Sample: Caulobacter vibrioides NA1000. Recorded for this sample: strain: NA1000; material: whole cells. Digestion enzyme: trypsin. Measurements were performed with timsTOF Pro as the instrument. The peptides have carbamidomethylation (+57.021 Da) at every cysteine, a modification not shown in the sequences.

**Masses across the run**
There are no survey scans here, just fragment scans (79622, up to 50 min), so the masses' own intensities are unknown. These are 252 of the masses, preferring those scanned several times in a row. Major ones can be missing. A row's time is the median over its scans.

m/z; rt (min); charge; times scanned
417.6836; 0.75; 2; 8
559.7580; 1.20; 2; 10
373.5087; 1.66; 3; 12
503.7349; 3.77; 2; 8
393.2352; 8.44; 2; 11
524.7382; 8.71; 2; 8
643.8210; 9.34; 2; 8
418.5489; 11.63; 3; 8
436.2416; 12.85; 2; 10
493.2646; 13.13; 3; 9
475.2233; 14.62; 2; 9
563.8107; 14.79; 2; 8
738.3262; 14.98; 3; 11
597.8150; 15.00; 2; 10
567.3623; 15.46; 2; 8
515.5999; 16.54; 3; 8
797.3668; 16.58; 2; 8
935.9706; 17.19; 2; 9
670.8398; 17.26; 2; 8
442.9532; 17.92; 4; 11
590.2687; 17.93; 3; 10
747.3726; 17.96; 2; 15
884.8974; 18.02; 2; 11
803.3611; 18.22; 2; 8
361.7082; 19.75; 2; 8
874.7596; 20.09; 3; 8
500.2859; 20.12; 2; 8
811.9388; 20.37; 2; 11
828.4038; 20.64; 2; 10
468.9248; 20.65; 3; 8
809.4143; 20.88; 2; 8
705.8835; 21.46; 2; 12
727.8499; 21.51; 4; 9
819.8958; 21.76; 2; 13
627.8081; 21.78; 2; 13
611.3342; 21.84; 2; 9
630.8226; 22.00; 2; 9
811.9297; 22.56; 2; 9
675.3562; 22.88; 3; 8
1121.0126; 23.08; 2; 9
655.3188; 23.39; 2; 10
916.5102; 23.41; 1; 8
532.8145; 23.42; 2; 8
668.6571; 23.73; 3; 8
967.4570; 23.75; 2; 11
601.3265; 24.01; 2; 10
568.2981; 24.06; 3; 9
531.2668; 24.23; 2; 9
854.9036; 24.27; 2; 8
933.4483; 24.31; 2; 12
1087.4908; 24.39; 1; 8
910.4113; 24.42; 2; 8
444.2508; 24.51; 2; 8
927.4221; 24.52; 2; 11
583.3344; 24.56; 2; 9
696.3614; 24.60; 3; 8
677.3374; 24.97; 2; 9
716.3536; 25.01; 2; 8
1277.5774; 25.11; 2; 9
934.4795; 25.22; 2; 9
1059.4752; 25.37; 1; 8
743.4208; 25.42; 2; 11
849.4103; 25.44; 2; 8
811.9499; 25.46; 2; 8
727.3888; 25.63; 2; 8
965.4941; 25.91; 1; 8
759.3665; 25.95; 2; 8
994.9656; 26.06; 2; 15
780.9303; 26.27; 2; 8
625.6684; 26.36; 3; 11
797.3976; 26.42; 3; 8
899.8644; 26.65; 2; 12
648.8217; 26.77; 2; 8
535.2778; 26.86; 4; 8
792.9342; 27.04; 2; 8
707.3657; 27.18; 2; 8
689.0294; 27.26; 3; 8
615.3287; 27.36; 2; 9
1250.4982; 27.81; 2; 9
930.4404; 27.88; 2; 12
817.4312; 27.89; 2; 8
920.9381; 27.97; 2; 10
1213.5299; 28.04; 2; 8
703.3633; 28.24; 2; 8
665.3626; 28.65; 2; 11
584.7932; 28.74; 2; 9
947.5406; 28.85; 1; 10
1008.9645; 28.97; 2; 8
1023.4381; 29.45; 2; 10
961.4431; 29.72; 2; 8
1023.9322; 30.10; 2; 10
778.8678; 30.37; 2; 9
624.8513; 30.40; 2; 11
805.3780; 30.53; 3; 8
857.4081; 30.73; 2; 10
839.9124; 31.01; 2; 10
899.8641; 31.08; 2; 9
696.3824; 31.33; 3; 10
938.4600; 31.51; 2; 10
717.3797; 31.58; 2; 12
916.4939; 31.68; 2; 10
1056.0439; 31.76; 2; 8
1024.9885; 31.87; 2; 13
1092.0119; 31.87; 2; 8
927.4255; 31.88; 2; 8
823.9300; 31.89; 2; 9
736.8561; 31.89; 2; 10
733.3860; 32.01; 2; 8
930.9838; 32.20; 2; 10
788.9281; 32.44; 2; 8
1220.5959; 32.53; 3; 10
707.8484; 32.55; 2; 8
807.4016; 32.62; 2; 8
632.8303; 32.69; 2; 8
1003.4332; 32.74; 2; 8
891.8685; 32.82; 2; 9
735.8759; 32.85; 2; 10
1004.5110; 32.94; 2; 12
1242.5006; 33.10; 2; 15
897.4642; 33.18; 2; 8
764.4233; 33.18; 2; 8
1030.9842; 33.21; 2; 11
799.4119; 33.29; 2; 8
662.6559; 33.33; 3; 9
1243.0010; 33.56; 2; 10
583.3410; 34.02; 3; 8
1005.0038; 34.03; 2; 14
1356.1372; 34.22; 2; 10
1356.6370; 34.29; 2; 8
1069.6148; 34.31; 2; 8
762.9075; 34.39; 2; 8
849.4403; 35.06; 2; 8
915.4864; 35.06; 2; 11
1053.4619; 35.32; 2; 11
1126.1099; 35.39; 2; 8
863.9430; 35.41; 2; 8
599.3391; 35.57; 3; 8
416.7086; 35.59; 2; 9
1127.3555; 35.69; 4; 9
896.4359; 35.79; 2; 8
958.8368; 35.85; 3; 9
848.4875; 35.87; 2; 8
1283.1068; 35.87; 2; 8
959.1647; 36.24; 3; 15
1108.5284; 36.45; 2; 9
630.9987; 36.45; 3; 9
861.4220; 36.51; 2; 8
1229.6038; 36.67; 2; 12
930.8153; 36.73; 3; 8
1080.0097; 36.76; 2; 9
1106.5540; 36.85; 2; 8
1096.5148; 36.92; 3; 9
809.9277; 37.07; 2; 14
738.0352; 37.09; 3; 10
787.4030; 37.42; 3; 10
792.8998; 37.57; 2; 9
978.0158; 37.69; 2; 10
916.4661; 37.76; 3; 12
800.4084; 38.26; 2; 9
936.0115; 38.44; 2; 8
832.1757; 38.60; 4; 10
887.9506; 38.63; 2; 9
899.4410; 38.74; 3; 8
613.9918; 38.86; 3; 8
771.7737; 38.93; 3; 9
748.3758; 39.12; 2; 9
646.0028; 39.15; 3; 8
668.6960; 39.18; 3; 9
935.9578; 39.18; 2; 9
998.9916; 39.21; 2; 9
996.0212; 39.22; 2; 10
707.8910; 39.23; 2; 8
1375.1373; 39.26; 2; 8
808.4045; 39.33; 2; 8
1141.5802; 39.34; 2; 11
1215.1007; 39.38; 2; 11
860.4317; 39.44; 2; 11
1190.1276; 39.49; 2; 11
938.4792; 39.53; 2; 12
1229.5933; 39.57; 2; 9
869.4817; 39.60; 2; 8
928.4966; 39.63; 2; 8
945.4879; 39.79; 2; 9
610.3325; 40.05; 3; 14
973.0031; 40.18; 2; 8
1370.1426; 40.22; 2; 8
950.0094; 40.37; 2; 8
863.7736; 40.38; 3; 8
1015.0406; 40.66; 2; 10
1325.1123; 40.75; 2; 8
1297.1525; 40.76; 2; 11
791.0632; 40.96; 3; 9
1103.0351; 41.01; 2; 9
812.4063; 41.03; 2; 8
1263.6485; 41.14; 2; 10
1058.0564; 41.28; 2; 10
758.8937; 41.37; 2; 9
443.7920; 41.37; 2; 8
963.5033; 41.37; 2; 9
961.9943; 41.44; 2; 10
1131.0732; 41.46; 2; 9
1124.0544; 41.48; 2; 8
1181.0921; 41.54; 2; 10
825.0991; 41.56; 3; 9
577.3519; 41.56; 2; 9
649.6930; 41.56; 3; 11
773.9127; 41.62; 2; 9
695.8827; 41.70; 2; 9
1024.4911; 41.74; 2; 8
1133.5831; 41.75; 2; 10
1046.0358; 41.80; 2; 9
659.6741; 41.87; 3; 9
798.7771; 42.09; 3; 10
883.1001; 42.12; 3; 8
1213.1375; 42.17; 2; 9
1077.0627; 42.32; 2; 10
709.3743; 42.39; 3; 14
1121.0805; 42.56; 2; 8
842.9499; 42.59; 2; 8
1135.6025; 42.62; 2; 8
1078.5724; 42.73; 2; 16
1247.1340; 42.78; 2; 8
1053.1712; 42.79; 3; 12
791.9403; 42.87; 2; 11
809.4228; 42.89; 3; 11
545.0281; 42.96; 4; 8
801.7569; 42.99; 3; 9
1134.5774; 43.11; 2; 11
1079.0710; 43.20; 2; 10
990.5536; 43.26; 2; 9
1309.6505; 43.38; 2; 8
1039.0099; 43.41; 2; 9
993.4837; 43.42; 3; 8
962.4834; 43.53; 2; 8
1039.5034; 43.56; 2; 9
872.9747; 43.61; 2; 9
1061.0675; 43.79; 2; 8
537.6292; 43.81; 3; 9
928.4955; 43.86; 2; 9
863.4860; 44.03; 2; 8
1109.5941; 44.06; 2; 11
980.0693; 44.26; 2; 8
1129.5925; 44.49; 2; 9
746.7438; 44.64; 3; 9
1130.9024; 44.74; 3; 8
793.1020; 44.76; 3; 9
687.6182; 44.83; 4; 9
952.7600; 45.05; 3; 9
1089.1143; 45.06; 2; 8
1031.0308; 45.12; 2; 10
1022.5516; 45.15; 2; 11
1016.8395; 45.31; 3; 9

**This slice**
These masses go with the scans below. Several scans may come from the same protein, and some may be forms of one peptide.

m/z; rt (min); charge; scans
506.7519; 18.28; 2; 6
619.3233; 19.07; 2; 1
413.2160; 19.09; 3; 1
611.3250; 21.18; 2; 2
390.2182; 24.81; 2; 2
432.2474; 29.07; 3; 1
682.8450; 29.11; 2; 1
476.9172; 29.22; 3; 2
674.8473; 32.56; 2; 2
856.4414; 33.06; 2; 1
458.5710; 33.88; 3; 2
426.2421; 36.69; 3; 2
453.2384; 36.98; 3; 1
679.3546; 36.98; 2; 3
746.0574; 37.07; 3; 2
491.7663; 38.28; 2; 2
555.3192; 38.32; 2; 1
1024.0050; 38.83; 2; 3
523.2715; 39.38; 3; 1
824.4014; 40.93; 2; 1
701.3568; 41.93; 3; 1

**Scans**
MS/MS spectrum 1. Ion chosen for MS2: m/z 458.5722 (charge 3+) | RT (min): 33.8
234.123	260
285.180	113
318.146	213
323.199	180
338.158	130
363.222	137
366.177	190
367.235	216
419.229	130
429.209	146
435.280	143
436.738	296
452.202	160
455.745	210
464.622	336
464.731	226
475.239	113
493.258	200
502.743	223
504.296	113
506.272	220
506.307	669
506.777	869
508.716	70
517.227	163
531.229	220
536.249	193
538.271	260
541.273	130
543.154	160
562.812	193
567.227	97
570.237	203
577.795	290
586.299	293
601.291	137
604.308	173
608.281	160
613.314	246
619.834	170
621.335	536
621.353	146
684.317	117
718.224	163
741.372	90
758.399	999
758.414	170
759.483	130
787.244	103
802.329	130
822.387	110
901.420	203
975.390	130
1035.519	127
Peptide: GQIGM[Oxidation]LHDALFR
How sure: fairly high, 90%
Ion assignments:
506.307 y4
621.335 y5
758.399 y6
538.271 y9++
604.308 y5-NH3
741.372 y6-NH3
506.272 y9-CH4SO++
586.299 y10-NH3++
318.146 internal IGM[Oxidation]
366.177 internal LHD

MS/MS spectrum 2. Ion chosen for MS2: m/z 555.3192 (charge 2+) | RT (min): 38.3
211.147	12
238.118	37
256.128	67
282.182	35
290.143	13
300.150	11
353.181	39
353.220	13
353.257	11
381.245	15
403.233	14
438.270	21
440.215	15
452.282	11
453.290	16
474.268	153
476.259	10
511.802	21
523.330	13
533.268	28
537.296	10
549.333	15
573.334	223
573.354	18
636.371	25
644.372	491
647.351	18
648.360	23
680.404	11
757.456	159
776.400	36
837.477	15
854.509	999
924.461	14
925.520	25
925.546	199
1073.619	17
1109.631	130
Peptide: unidentified

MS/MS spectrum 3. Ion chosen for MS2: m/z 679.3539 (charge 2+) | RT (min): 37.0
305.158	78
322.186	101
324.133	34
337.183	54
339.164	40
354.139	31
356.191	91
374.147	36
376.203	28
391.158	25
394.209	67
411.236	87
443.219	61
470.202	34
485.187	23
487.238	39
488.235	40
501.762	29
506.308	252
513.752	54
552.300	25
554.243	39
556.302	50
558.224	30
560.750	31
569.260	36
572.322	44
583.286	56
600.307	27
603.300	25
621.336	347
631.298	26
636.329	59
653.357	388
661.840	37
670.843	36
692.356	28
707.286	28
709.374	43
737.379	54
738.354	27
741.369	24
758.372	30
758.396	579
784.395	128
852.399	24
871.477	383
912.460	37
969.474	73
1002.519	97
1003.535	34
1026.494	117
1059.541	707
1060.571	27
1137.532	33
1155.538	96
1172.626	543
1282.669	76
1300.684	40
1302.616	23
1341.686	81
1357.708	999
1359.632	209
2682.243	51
Compared with scan 1, this peptide measures about 16.00 Da lighter. Recurring here: that scan's y4, y5 and y6.
Peptide: GQIGMLHDALFR
How sure: high, 99%
Ion assignments:
322.186 y2
506.308 y4
621.336 y5
758.396 y6
871.477 y7
1002.519 y8
501.762 y8++
1059.541 y9
1172.626 y10
1300.684 y11
356.191 b4
487.238 b5
600.307 b6
737.379 b7
852.399 b8
305.158 y2-NH3
741.369 y6-NH3
1282.669 y11-H2O
339.164 b4-NH3
470.202 b5-NH3
583.286 b6-NH3
572.322 a6
670.843 precursor-NH3++
1357.708 precursor
324.133 internal HDA

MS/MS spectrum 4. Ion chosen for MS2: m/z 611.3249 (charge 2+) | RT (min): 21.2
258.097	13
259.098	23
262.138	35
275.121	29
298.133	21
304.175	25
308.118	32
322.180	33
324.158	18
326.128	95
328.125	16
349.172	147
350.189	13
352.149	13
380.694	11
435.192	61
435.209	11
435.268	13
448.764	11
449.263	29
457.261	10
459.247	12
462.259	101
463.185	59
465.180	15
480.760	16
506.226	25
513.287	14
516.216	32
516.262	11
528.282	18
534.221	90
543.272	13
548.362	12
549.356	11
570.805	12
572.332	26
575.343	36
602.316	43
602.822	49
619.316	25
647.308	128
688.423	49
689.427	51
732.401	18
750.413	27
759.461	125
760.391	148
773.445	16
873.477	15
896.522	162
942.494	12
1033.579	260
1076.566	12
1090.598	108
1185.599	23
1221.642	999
Peptide: MGHHALILSDK
How sure: high, 99%
Ion assignments:
262.138 y2
349.172 y3
462.259 y4
575.343 y5
688.423 y6
759.461 y7
896.522 y8
448.764 y8++
1033.579 y9
1090.598 y10
326.128 b3
463.185 b4
534.221 b5
647.308 b6
324.158 b6++
760.391 b7
873.477 b8
480.760 b9++
308.118 b3-H2O
516.216 b5-H2O
942.494 b9-H2O
298.133 a3
435.192 a4
506.226 a5
619.316 a6
732.401 a7
602.316 precursor-H2O++
1221.642 precursor
435.268 internal HALI
459.247 internal HHAL
602.822 precursor-H2O++ M+1

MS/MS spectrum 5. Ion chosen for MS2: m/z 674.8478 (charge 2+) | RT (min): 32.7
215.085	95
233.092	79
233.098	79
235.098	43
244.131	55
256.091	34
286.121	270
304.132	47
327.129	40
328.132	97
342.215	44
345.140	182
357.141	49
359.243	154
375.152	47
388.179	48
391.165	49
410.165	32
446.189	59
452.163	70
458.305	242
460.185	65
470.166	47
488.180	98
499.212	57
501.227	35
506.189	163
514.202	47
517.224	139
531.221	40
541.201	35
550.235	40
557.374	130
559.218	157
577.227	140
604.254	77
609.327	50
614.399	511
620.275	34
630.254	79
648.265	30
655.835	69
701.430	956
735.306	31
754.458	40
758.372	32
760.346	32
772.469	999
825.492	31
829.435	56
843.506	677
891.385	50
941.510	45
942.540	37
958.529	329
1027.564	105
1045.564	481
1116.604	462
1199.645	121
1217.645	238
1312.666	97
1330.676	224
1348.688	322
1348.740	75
Peptide: MTASDAASGVVALR
How sure: high, 99%
Ion assignments:
359.243 y3
458.305 y4
557.374 y5
614.399 y6
701.430 y7
772.469 y8
843.506 y9
958.529 y10
1045.564 y11
1116.604 y12
1217.645 y13
609.327 y13++
233.098 b2
304.132 b3
391.165 b4
506.189 b5
577.227 b6
648.265 b7
735.306 b8
891.385 b10
342.215 y3-NH3
754.458 y8-H2O
825.492 y9-H2O
941.510 y10-NH3
1027.564 y11-H2O
1199.645 y13-H2O
215.085 b2-H2O
286.121 b3-H2O
488.180 b5-H2O
559.218 b6-H2O
630.254 b7-H2O
620.275 a7
1348.688 precursor
244.131 internal SGV
345.140 internal ASDA
375.152 internal TASD

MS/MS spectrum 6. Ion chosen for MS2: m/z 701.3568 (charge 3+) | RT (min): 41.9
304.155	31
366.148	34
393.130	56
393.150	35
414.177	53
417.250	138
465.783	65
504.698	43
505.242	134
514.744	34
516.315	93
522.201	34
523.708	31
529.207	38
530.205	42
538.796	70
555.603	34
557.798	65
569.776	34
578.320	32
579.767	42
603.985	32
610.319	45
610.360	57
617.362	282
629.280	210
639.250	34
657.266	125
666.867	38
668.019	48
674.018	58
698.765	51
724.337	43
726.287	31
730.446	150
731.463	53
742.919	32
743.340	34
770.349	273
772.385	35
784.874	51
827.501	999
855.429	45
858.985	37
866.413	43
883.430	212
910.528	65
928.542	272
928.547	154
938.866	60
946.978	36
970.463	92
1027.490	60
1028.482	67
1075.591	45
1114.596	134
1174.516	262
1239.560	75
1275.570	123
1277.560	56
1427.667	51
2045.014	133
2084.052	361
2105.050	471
Peptide: EFHDAGLLSGM[Oxidation]TPLTVLER
How sure: high, 99%
Ion assignments:
417.250 y3
516.315 y4
617.362 y5
730.446 y6
827.501 y7
928.547 y8
1075.591 y9
610.319 y11++
666.867 y12++
414.177 b3
529.207 b4
657.266 b6
770.349 b7
883.430 b8
970.463 b9
1027.490 b10
1174.516 b11
1275.570 b12
910.528 y8-H2O
1114.596 y10-H2O
557.798 y10-H2O++
578.320 y11-CH4SO++
742.919 y14-H2O++
639.250 b6-H2O
505.242 b10-H2O++
629.280 b12-H2O++
784.874 b15-H2O++

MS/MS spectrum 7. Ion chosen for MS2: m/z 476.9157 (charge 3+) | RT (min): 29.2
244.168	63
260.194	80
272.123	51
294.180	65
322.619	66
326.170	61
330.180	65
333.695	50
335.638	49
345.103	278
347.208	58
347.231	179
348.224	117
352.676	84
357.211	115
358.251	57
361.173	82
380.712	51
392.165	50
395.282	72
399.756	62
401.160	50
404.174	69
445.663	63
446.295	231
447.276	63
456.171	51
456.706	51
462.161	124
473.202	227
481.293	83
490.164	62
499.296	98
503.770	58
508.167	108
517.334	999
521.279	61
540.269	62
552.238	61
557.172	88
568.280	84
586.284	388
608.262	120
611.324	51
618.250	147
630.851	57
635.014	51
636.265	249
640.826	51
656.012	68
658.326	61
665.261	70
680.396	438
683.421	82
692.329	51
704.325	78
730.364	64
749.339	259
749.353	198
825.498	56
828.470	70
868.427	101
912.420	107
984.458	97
Peptide: LKN[Deamidated]GGDYYAVSLK
How sure: high, 98%
Ion assignments:
260.194 y2
347.231 y3
446.295 y4
517.334 y5
680.396 y6
658.326 y12++
357.211 b3
586.284 b6
749.353 b7
912.420 b8
456.706 b8++
568.280 b6-H2O
345.103 internal N[Deamidated]GGD

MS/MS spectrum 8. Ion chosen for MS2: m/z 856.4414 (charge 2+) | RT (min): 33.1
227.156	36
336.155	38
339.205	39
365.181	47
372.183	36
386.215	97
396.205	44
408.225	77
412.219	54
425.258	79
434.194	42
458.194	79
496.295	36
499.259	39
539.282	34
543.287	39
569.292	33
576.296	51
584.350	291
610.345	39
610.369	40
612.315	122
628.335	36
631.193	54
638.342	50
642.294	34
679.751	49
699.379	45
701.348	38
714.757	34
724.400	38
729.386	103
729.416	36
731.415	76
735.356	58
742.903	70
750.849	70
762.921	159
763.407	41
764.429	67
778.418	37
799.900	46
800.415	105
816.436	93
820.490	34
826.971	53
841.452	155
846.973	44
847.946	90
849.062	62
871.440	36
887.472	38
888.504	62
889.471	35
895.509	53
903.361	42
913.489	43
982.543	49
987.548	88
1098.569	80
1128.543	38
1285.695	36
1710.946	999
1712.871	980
Peptide: LKGDEAWAAADPALAGR
How sure: fairly high, 90%
Ion assignments:
584.350 y6
699.379 y7
841.452 y9
1098.569 y11
799.900 y16++
871.440 b8
1128.543 b11
412.219 y9-H2O++
576.296 y12-H2O++
Another precursor seems to contribute: GKPAAAEVVASPFVPNR/2 at m/z 855.47, with y3 386.215, b8 724.400, y7 816.436, y8 887.472, y12 1285.695

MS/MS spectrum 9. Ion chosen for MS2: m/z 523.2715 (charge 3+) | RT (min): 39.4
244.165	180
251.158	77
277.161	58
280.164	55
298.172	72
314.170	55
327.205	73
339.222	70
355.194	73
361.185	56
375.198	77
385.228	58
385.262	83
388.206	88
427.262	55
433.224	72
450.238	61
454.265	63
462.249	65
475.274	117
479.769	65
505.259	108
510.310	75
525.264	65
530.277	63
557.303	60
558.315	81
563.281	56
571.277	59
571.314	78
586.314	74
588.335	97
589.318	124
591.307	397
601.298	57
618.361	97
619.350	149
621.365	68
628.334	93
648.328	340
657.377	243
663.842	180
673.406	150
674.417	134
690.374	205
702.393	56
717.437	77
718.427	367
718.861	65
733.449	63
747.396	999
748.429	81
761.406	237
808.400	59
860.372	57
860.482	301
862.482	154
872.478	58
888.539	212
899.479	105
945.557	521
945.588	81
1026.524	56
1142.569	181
Peptide: IEALDQHLWTWR
How sure: fairly high, 90%
Ion assignments:
462.249 y3
648.328 y4
761.406 y5
1026.524 y7
571.277 y8++
314.170 b3
505.259 y7-NH3++
718.861 y11-H2O++

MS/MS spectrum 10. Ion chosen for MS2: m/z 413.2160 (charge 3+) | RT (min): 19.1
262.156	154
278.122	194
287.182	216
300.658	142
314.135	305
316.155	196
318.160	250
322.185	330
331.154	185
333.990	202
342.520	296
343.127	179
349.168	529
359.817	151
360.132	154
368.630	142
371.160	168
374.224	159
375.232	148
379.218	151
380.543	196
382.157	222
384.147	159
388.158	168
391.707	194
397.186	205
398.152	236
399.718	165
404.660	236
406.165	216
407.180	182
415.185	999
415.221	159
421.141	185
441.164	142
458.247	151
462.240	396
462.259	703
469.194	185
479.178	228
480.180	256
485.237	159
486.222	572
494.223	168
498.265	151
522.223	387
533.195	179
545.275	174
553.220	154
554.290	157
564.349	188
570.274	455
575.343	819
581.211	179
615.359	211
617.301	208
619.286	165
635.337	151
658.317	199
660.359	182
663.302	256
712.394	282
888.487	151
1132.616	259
Compared with scan 4, the neutral mass is about 15.99 Da heavier. Shared peaks include scan 4's y3, y4 and y5. Moved by the same mass: that scan's b4 to 479.178, b6 to 663.302.
Peptide: M[Oxidation]GHHALILSDK
How sure: fairly high, 90%
Ion assignments:
349.168 y3
462.259 y4
575.343 y5
479.178 b4
663.302 b6
278.122 b3-CH4SO
415.185 b4-CH4SO
486.222 b5-CH4SO

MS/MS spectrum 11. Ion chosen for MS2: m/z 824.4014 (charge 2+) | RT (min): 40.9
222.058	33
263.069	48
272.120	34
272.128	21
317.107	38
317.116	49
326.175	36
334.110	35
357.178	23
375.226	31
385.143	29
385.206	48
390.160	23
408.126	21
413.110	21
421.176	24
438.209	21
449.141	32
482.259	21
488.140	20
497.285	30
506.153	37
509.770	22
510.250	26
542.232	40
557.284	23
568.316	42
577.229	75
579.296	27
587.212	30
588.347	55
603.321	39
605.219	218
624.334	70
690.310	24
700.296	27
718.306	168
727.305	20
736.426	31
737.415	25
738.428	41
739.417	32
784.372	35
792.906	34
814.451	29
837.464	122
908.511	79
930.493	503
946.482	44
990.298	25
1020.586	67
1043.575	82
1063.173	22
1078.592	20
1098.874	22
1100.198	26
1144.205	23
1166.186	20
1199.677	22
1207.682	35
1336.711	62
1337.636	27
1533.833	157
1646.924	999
Peptide: DM[Oxidation]ADGVIPPDFVIDK
How sure: high, 99%
Ion assignments:
375.226 y3
930.493 y8
1043.575 y9
1199.677 y11
263.069 b2
334.110 b3
449.141 b4
506.153 b5
605.219 b6
718.306 b7
488.140 b5-H2O
587.212 b6-H2O
700.296 b7-H2O
577.229 a6
690.310 a7
385.206 internal DGVI

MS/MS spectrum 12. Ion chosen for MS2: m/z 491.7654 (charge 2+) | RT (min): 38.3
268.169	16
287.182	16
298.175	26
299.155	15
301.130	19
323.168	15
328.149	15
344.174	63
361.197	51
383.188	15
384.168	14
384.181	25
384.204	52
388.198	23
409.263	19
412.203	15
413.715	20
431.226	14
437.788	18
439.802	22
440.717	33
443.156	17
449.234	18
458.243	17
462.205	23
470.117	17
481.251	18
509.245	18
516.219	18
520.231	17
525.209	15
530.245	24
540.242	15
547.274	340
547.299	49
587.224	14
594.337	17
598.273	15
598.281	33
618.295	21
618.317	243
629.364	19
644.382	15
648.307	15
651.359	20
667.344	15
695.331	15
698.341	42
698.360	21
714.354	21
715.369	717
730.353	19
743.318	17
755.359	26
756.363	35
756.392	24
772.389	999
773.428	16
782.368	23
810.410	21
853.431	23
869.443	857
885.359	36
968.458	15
Peptide: LPGPAWWR
How sure: high, 99%
Ion assignments:
361.197 y2
547.274 y3
618.317 y4
715.369 y5
772.389 y6
869.443 y7
268.169 b3
344.174 y2-NH3
530.245 y3-NH3
698.341 y5-NH3
755.359 y6-NH3
695.331 internal PGPAWW

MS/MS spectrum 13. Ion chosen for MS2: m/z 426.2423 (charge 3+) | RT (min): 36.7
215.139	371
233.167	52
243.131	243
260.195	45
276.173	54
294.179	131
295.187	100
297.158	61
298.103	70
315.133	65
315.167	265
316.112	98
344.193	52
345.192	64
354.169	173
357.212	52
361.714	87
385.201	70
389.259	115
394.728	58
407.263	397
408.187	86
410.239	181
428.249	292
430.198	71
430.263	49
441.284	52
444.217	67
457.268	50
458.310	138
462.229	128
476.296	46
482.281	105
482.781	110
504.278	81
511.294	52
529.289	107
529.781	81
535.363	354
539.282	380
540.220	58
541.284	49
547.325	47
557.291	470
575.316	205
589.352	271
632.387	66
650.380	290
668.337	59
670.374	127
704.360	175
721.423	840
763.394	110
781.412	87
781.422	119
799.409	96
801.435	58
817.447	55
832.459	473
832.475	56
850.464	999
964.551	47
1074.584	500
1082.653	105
Peptide: AIEIEADKLFK
How sure: high, 99%
Ion assignments:
294.179 y2
407.263 y3
535.363 y4
650.380 y5
721.423 y6
850.464 y7
482.281 y8++
832.459 y7-H2O
1074.584 y9-H2O
557.291 b10-NH3++
215.139 internal IE-CO
243.131 internal IE
298.103 internal EAD-H2O
315.167 internal ADK
316.112 internal EAD
357.212 internal DKL
428.249 internal ADKL
504.278 internal DKLF
482.781 y8++ M+1

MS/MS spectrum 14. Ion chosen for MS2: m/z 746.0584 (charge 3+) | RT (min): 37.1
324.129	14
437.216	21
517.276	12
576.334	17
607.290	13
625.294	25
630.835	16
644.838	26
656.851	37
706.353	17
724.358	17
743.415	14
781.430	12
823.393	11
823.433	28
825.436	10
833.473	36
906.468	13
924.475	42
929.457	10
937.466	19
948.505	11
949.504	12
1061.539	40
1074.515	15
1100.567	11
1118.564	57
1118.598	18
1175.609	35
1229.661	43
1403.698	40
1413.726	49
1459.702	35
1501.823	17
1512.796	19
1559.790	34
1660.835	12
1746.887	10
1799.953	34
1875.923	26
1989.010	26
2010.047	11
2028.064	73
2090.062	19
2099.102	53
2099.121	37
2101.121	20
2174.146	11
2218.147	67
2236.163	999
Peptide: HADLTSVVTHGGLDGVTSQLTK
How sure: high, 99%
Ion assignments:
576.334 y5
833.473 y8
948.505 y9
1118.598 y11
1175.609 y12
656.851 y13++
1413.726 y14
1512.796 y15
1799.953 y18
2028.064 y20
2099.102 y21
324.129 b3
437.216 b4
625.294 b6
724.358 b7
823.433 b8
924.475 b9
1061.539 b10
1118.564 b11
644.838 b13++
1403.698 b14
1559.790 b16
1660.835 b17
1875.923 b19
1989.010 b20
2090.062 b21
2010.047 y20-H2O
607.290 b6-H2O
706.353 b7-H2O
906.468 b9-H2O
1100.567 b11-H2O
929.457 b19-H2O++
2236.163 precursor
949.504 y9 M+1

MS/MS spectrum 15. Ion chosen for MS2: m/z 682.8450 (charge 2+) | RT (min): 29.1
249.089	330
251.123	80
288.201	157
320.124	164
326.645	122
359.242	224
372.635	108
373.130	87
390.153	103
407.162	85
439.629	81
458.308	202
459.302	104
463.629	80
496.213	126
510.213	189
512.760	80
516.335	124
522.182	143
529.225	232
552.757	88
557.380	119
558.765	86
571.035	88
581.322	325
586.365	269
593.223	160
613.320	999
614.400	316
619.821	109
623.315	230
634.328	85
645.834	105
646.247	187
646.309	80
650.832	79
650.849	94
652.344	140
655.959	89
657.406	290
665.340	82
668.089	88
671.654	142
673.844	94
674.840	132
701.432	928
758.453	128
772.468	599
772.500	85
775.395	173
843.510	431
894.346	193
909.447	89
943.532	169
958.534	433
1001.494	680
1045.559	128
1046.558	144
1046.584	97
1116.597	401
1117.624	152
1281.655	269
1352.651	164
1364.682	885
Against scan 5, the neutral mass is about 15.99 Da heavier. Shared peaks include that scan's y5, y6, y7, y8, y9, y10, y11 and y12. Moved by the same mass: that scan's b2 to 249.089, b3 to 320.124, b4 to 407.162, b5 to 522.182, b6 to 593.223.
Peptide: M[Oxidation]TASDAASGVVALR
How sure: high, 99%
Ion assignments:
288.201 y2
359.242 y3
458.308 y4
557.380 y5
614.400 y6
701.432 y7
772.468 y8
843.510 y9
958.534 y10
1045.559 y11
1116.597 y12
249.089 b2
320.124 b3
407.162 b4
522.182 b5
593.223 b6
529.225 b6-CH4SO
646.247 b7-H2O
650.849 precursor-CH4SO++
673.844 precursor-H2O++
1364.682 precursor
1046.558 y11 M+1

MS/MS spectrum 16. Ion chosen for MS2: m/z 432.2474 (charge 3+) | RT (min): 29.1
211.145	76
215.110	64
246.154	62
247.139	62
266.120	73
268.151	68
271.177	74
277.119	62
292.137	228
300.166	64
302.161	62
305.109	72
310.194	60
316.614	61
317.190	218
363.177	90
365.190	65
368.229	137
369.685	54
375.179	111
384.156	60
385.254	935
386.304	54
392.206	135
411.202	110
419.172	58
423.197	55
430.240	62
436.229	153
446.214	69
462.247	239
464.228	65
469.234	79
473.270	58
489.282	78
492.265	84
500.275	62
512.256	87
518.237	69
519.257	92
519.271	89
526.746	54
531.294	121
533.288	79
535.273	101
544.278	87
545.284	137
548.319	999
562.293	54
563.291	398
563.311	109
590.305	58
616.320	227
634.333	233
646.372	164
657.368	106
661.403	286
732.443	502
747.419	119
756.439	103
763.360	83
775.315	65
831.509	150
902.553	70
Peptide: TPGHAVAIYPIR
How sure: high, 99%
Ion assignments:
385.254 y3
548.319 y4
661.403 y5
732.443 y6
831.509 y7
902.553 y8
464.228 b5
563.291 b6
634.333 b7
747.419 b8
271.177 y2-NH3
368.229 y3-NH3
531.294 y4-NH3
375.179 b4-H2O
446.214 b5-H2O
545.284 b6-H2O
616.320 b7-H2O
436.229 a5
211.145 internal PI
363.177 internal PGHA
462.247 internal PGHAV
533.288 internal PGHAVA

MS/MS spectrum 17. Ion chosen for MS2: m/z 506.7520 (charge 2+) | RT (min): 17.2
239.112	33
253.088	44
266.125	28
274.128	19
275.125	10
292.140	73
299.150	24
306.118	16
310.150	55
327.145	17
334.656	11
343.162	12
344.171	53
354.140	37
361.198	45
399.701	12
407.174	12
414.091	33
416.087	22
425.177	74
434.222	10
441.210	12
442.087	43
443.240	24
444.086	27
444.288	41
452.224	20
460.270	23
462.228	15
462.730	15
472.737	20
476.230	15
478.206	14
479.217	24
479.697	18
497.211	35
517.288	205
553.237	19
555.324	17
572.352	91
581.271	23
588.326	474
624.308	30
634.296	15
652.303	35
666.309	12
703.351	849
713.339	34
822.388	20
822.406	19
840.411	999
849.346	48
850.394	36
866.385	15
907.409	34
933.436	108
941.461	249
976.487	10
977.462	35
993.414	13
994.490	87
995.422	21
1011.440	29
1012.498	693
Peptide: ATHDAGVWR
How sure: high, 99%
Ion assignments:
361.198 y2
460.270 y3
517.288 y4
588.326 y5
703.351 y6
840.411 y7
941.461 y8
310.150 b3
425.177 b4
553.237 b6
652.303 b7
344.171 y2-NH3
443.240 y3-NH3
822.406 y7-H2O
462.228 y8-H2O++
292.140 b3-H2O
407.174 b4-H2O
478.206 b5-H2O
634.296 b7-H2O
624.308 a7
1012.498 precursor
239.112 internal TH
343.162 internal DAGV
354.140 internal THD
462.730 y8-H2O++ M+1

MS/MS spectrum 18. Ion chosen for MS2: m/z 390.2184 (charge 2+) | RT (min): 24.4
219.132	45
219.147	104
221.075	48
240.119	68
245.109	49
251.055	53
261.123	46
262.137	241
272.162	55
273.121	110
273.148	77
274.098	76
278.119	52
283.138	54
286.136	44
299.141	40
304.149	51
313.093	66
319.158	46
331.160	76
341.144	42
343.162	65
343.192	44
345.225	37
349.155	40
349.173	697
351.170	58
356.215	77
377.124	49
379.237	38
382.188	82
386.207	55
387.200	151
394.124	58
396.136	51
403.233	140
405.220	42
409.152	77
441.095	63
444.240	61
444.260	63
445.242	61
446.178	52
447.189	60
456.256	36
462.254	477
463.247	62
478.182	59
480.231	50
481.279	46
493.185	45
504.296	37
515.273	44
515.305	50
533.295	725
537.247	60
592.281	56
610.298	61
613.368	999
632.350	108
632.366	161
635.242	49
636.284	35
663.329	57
Peptide: FVALSDK
How sure: high, 99%
Ion assignments:
262.137 y2
349.173 y3
462.254 y4
533.295 y5
632.366 y6
245.109 y2-NH3
331.160 y3-H2O
444.240 y4-H2O
515.273 y5-H2O
219.147 a2
272.162 internal ALS

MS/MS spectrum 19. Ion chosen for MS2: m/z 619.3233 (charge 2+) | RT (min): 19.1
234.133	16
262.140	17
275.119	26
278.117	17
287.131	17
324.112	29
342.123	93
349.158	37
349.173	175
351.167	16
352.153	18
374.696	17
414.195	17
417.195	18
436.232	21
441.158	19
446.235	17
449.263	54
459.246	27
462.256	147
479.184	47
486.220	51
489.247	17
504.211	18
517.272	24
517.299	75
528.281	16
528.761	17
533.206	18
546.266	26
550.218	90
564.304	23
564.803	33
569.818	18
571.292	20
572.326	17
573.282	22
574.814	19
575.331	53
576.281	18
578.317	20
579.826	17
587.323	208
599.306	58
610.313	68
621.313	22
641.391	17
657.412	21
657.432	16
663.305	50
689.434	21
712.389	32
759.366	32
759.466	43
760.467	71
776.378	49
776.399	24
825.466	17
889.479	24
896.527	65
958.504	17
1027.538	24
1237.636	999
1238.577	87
The same neutral mass as scan 10, at another charge and at about the same time. Recurring here: that scan's b4, b6, y3, y4 and y5.
Peptide: M[Oxidation]GHHALILSDK
How sure: high, 99%
Ion assignments:
262.140 y2
349.173 y3
462.256 y4
575.331 y5
759.466 y7
896.527 y8
517.299 y9++
342.123 b3
479.184 b4
550.218 b5
663.305 b6
776.378 b7
889.479 b8
546.266 b10++
324.112 b3-H2O
486.220 b5-CH4SO
599.306 b6-CH4SO
712.389 b7-CH4SO
436.232 b8-H2O++
958.504 b9-H2O
1027.538 b10-CH4SO
587.323 precursor-CH4SO++
610.313 precursor-H2O++
1237.636 precursor
459.246 internal HHAL

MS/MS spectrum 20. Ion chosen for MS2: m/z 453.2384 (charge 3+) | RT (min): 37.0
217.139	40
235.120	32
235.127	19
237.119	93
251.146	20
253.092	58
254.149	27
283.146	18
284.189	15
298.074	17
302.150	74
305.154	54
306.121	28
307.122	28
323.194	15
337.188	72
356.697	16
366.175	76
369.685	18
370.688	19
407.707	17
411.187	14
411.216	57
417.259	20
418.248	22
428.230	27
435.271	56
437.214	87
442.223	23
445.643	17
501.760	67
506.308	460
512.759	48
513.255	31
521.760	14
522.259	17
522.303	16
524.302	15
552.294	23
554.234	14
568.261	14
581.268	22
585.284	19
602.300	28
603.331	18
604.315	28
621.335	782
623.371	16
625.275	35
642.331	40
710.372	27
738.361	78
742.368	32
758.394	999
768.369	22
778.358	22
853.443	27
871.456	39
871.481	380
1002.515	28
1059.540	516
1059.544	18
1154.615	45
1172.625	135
Same neutral mass as scan 3, at another charge and at about the same time. Shared peaks include scan 3's y4, y5, y6, y7, y8, y8++, y9 and y10.
Peptide: GQIGMLHDALFR
How sure: high, 99%
Ion assignments:
435.271 y3
506.308 y4
621.335 y5
758.394 y6
871.481 y7
1002.515 y8
501.760 y8++
1059.540 y9
1172.625 y10
417.259 y3-H2O
418.248 y3-NH3
604.315 y5-NH3
521.760 y9-NH3++
1154.615 y10-H2O
642.331 y11-NH3++
253.092 internal HD
366.175 internal LHD
437.214 internal LHDA
522.259 y9-NH3++ M+1

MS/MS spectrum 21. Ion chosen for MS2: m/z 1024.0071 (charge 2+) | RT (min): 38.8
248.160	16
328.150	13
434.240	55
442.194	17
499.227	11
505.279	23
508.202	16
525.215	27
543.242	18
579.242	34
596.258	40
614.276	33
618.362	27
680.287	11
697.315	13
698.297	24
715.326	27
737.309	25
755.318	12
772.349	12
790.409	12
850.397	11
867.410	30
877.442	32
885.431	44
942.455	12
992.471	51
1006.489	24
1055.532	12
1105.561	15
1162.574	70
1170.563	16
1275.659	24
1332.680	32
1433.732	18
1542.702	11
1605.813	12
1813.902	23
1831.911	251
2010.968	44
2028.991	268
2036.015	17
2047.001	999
Peptide: QSPETATGLGIDSGDLAWTK
How sure: high, 99%
Ion assignments:
248.160 y2
434.240 y3
505.279 y4
618.362 y5
790.409 y7
877.442 y8
992.471 y9
1105.561 y10
1162.574 y11
1275.659 y12
1332.680 y13
1433.732 y14
1605.813 y16
1831.911 y18
442.194 b4
543.242 b5
614.276 b6
715.326 b7
772.349 b8
885.431 b9
942.455 b10
1055.532 b11
1170.563 b12
1813.902 y18-H2O
697.315 b7-H2O
698.297 b7-NH3
755.318 b8-NH3
2047.001 precursor
328.150 internal PET

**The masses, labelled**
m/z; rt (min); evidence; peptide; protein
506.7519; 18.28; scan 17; ATHDAGVWR; Conserved hypothetical cytosolic protein (A0A0H3C6K4)
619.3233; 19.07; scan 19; M[Oxidation]GHHALILSDK; sufD
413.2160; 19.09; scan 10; M[Oxidation]GHHALILSDK; sufD
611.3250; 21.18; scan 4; MGHHALILSDK; sufD
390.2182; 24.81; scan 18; FVALSDK; sufD
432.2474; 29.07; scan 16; TPGHAVAIYPIR; GumN superfamily protein (A0A0H3C5F2)
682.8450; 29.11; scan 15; M[Oxidation]TASDAASGVVALR; sufD
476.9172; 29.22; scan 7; LKN[Deamidated]GGDYYAVSLK; Conserved hypothetical cytosolic protein (A0A0H3C6K4)
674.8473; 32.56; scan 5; MTASDAASGVVALR; sufD
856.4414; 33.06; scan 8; LKGDEAWAAADPALAGR; GumN superfamily protein (A0A0H3C5F2)
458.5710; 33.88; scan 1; GQIGM[Oxidation]LHDALFR; Conserved hypothetical cytosolic protein (A0A0H3C6K4)
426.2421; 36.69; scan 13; AIEIEADKLFK; Conserved hypothetical cytosolic protein (A0A0H3C6K4)
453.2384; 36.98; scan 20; GQIGMLHDALFR; Conserved hypothetical cytosolic protein (A0A0H3C6K4)
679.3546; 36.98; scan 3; GQIGMLHDALFR; Conserved hypothetical cytosolic protein (A0A0H3C6K4)
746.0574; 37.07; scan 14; HADLTSVVTHGGLDGVTSQLTK; sufD
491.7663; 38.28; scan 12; LPGPAWWR; GumN superfamily protein (A0A0H3C5F2)
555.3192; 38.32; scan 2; unknown; -
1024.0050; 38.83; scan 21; QSPETATGLGIDSGDLAWTK; Conserved hypothetical cytosolic protein (A0A0H3C6K4)
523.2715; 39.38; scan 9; IEALDQHLWTWR; DNA polymerase III, chi subunit (A0A0H3C8Z4)
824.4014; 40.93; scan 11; DM[Oxidation]ADGVIPPDFVIDK; Conserved hypothetical cytosolic protein (A0A0H3C6K4)
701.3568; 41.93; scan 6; EFHDAGLLSGM[Oxidation]TPLTVLER; Conserved hypothetical cytosolic protein (A0A0H3C6K4)

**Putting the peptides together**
- Scans 1, 3, 6, 7, 11, 13, 17, 20 and 21: 7 peptides of Conserved hypothetical cytosolic protein (CCNA_01139, A0A0H3C6K4). These scans cover residues 50-69, 190-204, 269-290, 312-322, 487-498 and 576-594 of its 607 residues.
- Scans 4, 5, 10, 14, 15, 18 and 19: 4 peptides of FeS assembly protein SufD (sufD, A0A0H3C7S9). These scans cover residues 67-87, 201-222 and 250-260 of its 342 residues.
- Scans 8, 12 and 16: 3 peptides of GumN superfamily protein (CCNA_00733, A0A0H3C5F2). These scans cover residues 40-47, 108-124 and 277-288 of its 312 residues.